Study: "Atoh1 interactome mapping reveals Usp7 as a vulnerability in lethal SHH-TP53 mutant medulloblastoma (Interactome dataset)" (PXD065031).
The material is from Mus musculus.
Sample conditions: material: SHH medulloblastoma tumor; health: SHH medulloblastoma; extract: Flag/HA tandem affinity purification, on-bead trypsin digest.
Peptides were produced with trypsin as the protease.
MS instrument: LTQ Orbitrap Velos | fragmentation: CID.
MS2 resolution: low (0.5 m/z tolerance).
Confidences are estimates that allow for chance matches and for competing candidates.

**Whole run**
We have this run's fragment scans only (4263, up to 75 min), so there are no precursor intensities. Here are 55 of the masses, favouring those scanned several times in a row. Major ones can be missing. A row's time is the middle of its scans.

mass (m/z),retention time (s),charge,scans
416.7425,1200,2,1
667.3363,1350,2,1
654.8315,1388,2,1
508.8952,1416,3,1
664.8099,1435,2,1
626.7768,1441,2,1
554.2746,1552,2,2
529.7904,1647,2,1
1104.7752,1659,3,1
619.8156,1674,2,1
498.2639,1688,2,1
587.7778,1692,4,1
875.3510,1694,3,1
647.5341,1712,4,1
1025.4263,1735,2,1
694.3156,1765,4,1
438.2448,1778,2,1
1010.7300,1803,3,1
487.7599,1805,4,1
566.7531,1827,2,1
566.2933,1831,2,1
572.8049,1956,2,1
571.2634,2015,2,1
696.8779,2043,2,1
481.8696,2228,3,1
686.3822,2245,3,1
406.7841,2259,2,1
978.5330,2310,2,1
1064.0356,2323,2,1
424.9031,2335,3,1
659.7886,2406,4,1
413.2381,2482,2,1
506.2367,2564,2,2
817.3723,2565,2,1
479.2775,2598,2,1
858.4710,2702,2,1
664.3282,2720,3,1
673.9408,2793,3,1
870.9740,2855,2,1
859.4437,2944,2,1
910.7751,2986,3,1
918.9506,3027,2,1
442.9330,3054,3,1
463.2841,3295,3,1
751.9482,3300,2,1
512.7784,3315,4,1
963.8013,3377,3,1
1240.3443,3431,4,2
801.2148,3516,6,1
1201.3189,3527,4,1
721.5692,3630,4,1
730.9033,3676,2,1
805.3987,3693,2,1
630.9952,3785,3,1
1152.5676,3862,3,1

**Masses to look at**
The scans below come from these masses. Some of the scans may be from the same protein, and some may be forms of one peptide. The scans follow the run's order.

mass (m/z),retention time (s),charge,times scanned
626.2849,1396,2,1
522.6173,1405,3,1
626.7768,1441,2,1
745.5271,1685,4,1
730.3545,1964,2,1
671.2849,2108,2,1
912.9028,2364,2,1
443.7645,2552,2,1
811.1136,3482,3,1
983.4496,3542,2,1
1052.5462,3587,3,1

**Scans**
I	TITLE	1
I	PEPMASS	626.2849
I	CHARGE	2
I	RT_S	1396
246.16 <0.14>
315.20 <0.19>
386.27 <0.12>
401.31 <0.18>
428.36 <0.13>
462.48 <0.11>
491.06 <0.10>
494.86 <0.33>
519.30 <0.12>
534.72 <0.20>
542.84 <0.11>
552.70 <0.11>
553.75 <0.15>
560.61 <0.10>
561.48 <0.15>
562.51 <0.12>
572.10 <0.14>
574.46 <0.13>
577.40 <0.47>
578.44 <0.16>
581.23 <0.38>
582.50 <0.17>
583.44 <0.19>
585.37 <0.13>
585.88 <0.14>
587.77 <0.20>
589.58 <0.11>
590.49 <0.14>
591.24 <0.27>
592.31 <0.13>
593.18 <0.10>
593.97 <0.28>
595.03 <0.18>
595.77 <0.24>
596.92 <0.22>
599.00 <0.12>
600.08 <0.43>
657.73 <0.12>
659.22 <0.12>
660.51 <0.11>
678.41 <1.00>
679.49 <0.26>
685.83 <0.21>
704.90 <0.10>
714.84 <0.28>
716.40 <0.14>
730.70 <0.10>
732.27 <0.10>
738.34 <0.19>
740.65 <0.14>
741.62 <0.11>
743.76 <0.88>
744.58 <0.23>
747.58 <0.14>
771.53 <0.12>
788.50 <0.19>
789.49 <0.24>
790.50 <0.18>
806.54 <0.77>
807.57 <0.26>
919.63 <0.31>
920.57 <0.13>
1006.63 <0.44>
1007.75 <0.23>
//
What each peak is: y4 (462.48); y5 +D (577.40); y6 +T (678.41); y7 +Q (806.54); y8 +L (919.63); y9 +S (1006.63); b5 (574.46); y7-H2O (788.50); y7-NH3 (789.49); b3-H2O (315.20); b4-H2O (428.36); b2 or y2 (246.16); y5 M+1 (578.44); y6 M+1 (679.49); y7 M+1 (807.57); y8 M+1 (920.57); y9 M+1 (1007.75)
Best hit: MNSLQTDDTAR
Posterior probability: 99%
From: Ig heavy chain V region MOPC 141 (P01819)

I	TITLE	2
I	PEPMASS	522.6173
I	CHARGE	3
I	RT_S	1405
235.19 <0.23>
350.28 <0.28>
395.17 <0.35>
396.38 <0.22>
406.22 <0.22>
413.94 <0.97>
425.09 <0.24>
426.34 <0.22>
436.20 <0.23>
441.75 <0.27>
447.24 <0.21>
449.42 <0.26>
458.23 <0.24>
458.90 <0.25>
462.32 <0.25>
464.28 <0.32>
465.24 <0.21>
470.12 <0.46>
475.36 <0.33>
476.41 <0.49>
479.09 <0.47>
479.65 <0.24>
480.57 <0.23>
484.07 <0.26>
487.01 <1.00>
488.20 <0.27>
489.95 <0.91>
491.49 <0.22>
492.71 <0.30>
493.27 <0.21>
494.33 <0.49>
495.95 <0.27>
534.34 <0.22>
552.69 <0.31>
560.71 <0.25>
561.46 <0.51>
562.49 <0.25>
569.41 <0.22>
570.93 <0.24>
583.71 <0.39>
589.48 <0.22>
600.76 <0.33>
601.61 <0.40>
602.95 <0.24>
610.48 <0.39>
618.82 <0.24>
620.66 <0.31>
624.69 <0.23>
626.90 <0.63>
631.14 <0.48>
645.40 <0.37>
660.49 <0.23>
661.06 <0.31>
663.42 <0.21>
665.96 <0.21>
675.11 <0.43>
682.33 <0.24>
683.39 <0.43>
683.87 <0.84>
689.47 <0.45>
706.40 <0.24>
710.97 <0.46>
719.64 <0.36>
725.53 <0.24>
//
What each peak is: nothing assigned
Best hit: no peptide assigned

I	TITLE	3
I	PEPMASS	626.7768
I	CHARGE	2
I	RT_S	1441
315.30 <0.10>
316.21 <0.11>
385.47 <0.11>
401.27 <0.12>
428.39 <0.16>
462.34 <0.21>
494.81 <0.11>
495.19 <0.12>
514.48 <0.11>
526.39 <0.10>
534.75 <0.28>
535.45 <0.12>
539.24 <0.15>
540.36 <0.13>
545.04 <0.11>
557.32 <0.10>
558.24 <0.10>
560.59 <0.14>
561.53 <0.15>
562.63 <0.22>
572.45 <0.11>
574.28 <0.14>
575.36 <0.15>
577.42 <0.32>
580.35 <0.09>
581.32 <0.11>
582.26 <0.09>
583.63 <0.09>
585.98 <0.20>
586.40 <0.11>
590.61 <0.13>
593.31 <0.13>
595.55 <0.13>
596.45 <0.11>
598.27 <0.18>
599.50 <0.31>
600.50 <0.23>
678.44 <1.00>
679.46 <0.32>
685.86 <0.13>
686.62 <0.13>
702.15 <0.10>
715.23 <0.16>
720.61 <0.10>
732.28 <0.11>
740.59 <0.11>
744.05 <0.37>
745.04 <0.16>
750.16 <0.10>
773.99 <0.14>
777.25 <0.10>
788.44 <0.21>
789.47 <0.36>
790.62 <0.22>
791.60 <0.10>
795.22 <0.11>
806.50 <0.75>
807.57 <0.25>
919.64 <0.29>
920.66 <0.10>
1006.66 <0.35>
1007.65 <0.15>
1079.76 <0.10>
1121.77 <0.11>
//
Against scan 1, this peptide measures about 0.98 Da heavier. Shared peaks include scan 1's y4, y5, y6, y7, y8 and y9.
What each peak is: y4 (462.34); y5 +D (577.42); y6 +T (678.44); y7 +Q (806.50); y8 +L (919.64); y9 +S (1006.66); y10 +N(deam) (1121.77); y10^2 (561.53); b5 (575.36); y7-NH3 (789.47); b3-H2O (316.21); b5-H2O (557.32); y6 M+1 (679.46); y7-NH3 M+1 (790.62); y7 M+1 (807.57); y8 M+1 (920.66); y9 M+1 (1007.65)
Best hit: MN(deam)SLQTDDTAR
Posterior probability: 95%
From: Ig heavy chain V region MOPC 141 (P01819)

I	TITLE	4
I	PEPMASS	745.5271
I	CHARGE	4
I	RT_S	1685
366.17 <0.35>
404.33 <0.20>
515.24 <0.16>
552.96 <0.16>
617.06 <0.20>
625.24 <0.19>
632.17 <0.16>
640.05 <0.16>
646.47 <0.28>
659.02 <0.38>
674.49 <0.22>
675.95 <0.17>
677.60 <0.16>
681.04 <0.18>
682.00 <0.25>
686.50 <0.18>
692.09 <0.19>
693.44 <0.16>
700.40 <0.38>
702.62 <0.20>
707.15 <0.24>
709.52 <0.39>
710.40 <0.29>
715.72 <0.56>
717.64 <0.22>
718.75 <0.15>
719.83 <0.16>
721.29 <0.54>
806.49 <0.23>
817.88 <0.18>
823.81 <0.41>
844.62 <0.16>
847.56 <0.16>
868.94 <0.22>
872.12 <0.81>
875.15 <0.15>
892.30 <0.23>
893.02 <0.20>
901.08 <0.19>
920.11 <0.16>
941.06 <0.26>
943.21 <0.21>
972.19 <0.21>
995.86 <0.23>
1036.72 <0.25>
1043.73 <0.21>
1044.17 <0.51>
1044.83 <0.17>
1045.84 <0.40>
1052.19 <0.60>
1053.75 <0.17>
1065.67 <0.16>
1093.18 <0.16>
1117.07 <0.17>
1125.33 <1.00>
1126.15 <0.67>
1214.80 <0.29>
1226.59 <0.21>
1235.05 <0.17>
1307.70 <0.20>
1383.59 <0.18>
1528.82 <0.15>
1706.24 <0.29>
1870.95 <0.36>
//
What each peak is: nothing assigned
Best hit: none found

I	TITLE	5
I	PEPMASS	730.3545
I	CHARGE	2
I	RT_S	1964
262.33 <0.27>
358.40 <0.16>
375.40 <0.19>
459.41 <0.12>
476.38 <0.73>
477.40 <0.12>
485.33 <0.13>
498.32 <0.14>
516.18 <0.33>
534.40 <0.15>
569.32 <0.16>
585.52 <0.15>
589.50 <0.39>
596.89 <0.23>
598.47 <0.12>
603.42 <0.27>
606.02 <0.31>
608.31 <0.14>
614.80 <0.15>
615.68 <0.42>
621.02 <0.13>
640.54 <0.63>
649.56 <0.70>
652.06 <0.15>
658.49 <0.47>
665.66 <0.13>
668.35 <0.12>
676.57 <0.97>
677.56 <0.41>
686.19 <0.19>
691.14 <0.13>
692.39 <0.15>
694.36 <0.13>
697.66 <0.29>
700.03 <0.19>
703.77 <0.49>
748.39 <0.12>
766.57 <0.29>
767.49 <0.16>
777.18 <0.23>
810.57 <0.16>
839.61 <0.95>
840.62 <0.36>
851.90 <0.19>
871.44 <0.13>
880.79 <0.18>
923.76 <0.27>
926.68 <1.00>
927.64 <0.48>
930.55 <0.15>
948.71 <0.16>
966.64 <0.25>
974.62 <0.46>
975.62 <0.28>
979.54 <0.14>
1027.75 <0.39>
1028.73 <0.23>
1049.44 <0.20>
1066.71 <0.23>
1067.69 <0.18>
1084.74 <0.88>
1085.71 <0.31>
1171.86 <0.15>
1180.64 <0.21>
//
What each peak is: y2 +SR (262.33); y3 +I (375.40); y4 +T (476.38); y5 +L (589.50); y6 +S (676.57); y7 +Y (839.61); y8 +S (926.68); y9 +T (1027.75); y10 +G (1084.74); y11 +S (1171.86); y13^2 +SG (658.49); b7 (534.40); b10 +SYS (871.44); y4-NH3 (459.41); y10-H2O (1066.71); b8-H2O (603.42); b11-H2O (966.64); b13-H2O (1180.64); y3-NH3 or b5-H2O (358.40); y4 M+1 (477.40); y6 M+1 (677.56); y7 M+1 (840.62); y8 M+1 (927.64); y9 M+1 (1028.73); y10-H2O M+1 (1067.69)
Best hit: SGSGSGTSYSLTISR
Posterior probability: 99%
From: a variant or close relative of Anti-colorectal carcinoma light chain (Q7TS98)

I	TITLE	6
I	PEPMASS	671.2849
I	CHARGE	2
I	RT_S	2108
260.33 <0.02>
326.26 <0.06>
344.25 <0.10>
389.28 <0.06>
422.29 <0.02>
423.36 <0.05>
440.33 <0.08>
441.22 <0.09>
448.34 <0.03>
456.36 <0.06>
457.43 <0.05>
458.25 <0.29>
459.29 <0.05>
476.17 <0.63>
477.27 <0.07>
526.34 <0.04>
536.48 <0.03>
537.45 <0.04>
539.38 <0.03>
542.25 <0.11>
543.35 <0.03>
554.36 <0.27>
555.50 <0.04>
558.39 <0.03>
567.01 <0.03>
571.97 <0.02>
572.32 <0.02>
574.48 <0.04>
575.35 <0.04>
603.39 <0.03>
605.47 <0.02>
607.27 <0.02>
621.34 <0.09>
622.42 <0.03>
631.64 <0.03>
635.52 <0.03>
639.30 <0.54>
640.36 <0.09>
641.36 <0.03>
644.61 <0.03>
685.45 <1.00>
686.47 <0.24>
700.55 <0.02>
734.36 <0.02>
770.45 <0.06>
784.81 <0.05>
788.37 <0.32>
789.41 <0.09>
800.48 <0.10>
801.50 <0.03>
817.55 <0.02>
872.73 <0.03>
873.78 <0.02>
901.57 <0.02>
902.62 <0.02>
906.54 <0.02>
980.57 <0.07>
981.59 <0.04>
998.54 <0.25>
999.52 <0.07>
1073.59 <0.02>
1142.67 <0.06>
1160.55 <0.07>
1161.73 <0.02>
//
What each peak is: y5 (542.25); y7 +MD (788.37); y9 +PI (998.54); b3 +NTQ (344.25); b5 +PI (554.36); b6 +M (685.45); b7 +D (800.48); b8 +T (901.57); b10 +DG (1073.59); b11 +S (1160.55); y6-H2O (639.30); y9-H2O (980.57); b5-H2O (536.48); b5-NH3 (537.45); a5 (526.34); y4 or b4 (441.22); y5 M+1 (543.35); b5 M+1 (555.50); y6-H2O M+1 (640.36); b6 M+1 (686.47); y7 M+1 (789.41); b7 M+1 (801.50); y9-H2O M+1 (981.59); b11 M+1 (1161.73)
Best hit: NTQPIMDTDGSY
Posterior probability: 99%
From: Ig gamma-1 chain C region, membrane-bound form (Ighg1, P01869) (or a close relative)

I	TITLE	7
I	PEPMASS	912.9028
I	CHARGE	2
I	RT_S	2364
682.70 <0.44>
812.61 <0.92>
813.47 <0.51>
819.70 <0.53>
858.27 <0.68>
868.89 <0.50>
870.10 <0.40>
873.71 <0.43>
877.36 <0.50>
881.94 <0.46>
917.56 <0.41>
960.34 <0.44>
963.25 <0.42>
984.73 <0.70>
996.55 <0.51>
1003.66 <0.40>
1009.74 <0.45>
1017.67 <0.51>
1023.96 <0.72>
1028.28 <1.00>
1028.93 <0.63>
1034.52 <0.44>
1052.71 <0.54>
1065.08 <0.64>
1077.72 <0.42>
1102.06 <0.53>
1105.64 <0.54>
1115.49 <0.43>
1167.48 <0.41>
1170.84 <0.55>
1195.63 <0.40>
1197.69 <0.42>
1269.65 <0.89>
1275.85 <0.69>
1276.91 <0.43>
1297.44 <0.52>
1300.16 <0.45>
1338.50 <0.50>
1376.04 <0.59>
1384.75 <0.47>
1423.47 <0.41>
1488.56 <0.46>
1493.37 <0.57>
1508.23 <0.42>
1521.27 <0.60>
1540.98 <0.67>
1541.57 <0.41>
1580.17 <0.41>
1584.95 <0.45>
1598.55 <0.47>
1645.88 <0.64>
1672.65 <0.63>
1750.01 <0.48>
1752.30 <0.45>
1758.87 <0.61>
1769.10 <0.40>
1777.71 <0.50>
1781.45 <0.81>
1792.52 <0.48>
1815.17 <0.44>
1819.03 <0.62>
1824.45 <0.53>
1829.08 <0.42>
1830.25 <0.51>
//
What each peak is: nothing assigned
Best hit: none found

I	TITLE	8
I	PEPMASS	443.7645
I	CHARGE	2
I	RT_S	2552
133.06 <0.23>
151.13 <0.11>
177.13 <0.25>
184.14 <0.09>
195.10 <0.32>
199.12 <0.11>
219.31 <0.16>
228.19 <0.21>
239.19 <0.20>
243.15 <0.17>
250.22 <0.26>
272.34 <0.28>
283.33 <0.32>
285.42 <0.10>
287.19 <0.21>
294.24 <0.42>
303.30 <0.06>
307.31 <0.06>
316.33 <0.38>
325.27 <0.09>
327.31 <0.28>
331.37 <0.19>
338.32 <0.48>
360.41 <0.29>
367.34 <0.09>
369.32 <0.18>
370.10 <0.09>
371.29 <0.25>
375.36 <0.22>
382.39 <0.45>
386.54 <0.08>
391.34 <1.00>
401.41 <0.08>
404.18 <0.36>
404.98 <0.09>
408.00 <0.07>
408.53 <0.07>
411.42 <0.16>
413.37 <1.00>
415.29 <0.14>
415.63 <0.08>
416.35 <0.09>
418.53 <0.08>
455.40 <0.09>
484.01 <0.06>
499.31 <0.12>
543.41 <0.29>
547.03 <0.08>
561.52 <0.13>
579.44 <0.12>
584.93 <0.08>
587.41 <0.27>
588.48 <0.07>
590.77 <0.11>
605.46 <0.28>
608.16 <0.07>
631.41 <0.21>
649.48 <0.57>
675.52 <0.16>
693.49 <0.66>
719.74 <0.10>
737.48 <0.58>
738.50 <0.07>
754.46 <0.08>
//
What each peak is: nothing assigned
Best hit: none found

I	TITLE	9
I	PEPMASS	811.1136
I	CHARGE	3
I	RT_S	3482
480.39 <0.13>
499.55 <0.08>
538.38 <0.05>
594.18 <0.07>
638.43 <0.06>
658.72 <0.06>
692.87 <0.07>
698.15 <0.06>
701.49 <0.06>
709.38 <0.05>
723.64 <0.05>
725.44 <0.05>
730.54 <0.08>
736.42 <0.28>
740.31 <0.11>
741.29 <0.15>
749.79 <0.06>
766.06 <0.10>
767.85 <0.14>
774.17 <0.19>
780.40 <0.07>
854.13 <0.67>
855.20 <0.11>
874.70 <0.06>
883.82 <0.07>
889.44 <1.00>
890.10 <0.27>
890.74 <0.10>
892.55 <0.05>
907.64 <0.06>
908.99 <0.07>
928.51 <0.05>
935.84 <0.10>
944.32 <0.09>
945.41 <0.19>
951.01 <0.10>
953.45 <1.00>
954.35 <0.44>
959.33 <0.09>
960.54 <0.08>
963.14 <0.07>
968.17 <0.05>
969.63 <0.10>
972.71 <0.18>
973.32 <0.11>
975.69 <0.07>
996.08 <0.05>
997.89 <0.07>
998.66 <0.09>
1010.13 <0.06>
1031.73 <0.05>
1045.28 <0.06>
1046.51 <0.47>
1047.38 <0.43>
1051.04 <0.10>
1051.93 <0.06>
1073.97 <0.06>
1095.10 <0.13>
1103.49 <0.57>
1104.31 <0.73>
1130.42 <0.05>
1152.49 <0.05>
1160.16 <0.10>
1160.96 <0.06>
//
What each peak is: y8^2 (480.39); y12^2 (740.31); y15^2 +ALN (889.44); y17^2 +WQ (1046.51); y18^2 +N (1103.49); b6-NH3 (709.38); b8 or y16^2 (953.45)
Best hit: ILNWQALNYEINGYVVIRPR
Posterior probability: 60%
Alternative assignments: another sequence or form (confidence 40%)
From: Serum amyloid P-component (Apcs, P12246), if the peptide is right

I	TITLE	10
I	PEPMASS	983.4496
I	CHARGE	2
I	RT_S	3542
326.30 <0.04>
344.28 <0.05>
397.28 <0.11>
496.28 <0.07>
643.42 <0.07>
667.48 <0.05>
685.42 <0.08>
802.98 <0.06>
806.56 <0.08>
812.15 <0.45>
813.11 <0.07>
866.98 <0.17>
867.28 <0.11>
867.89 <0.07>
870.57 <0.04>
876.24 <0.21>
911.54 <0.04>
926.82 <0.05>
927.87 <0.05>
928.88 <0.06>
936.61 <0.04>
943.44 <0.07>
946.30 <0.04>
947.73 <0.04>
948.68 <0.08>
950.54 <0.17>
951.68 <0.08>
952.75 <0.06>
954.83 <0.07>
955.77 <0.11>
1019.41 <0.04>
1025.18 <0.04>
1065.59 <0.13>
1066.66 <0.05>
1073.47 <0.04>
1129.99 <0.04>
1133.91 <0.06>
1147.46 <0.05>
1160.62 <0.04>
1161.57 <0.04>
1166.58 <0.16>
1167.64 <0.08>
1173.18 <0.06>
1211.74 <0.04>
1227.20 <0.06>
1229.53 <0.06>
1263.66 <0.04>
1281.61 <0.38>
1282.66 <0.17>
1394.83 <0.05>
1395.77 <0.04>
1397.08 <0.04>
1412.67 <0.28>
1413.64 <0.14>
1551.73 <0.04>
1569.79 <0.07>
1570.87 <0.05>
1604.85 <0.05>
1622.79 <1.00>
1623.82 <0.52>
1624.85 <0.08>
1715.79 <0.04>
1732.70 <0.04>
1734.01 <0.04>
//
Relative to scan 6, the neutral mass is about 624.33 Da heavier. Recurring here: scan 6's b3, b6, b10 and b11. Moved by the same mass: scan 6's y5 to 1166.58 (y10 here), y7 to 1412.67 (y12 here), y9 to 1622.79 (y14 here).
What each peak is: y3 +YSK (397.28); y4 +V (496.28); y5 +F (643.42); y6 +Y (806.56); y8 +GS (950.54); y9 +D (1065.59); y10 +T (1166.58); y11 +D (1281.61); y12 +M (1412.67); y14 +PI (1622.79); y14^2 (812.15); y15^2 +Q (876.24); b3 +NTQ (344.28); b6 +PIM (685.42); b10 (1073.47); b11 +S (1160.62); b14 +YFV (1569.79); y11-H2O (1263.66); y14-H2O (1604.85); y14-H2O^2 (802.98); y15-H2O^2 (866.98); b3-H2O (326.30); b6-H2O (667.48); b14-H2O (1551.73); b15-NH3 (1715.79); y8 M+1 (951.68); y9 M+1 (1066.66); y10 M+1 (1167.64); y11 M+1 (1282.66); y12 M+1 (1413.64); b14 M+1 (1570.87); y14 M+1 (1623.82)
Best hit: NTQPIMDTDGSYFVYSK
Posterior probability: 99%
From: Ig gamma-1 chain C region, membrane-bound form (Ighg1, P01869) (or a close relative)

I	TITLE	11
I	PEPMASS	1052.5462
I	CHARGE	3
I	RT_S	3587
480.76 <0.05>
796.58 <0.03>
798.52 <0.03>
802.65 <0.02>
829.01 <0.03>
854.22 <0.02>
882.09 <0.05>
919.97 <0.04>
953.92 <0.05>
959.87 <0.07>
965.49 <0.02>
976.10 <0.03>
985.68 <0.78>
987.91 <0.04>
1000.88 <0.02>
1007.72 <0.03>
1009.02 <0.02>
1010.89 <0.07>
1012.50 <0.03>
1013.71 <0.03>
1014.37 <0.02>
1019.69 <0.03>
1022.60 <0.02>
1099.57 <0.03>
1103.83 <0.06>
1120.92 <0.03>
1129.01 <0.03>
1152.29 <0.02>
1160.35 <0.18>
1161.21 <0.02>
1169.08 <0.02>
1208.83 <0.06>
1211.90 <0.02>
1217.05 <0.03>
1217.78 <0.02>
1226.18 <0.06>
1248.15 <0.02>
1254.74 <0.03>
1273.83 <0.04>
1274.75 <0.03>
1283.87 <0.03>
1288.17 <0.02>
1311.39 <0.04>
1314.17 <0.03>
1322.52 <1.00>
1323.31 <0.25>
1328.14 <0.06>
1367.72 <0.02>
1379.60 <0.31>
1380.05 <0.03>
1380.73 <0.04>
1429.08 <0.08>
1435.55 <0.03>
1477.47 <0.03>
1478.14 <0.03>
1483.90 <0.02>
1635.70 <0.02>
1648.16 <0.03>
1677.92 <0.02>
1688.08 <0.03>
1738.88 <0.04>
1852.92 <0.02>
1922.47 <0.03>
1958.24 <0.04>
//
What each peak is: y14^2 (854.22); y18^2 (1103.83); y19^2 +L (1160.35); y21^2 +NI (1273.83); y22^2 +P (1322.52); y23^2 +N (1379.60); y24^2 +V (1429.08); y25^2 +P (1477.47)
Best hit: DSPVNPNILNWQALNYEIN(deam)GYVVIRPR
Posterior probability: 75%
Alternative assignments: DSPVNPNILNWQALN(deam)YEINGYVVIRPR (confidence 10%); another sequence or form (confidence 15%)
Positional isomers that this scan does not fully resolve.
From: Serum amyloid P-component (Apcs, P12246)

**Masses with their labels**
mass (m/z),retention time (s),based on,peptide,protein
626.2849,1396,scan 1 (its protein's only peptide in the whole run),MNSLQTDDTAR,Ig heavy chain V region MOPC 141 (P01819) (rests on one peptide)
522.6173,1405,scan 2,not assigned,-
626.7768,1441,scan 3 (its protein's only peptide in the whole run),MN(deam)SLQTDDTAR,Ig heavy chain V region MOPC 141 (P01819) (rests on one peptide)
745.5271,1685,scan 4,not assigned,-
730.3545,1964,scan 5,SGSGSGTSYSLTISR,a variant or close relative of Anti-colorectal carcinoma light chain (Q7TS98)
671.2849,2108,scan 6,NTQPIMDTDGSY,Ighg1 (or a close relative)
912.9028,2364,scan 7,not assigned,-
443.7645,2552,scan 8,not assigned,-
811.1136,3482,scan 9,ILNWQALNYEINGYVVIRPR (uncertain),"Apcs, if the peptide is right"
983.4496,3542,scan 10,NTQPIMDTDGSYFVYSK,Ighg1 (or a close relative)
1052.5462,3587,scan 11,DSPVNPNILNWQALNYEIN(deam)GYVVIRPR (site uncertain),Apcs

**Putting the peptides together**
- Scans 6 and 10: 2 peptides of Ig gamma-1 chain C region, membrane-bound form (Ighg1, P01869). These scans cover residues 270-286 of its 393 residues. Each could also come from a close relative.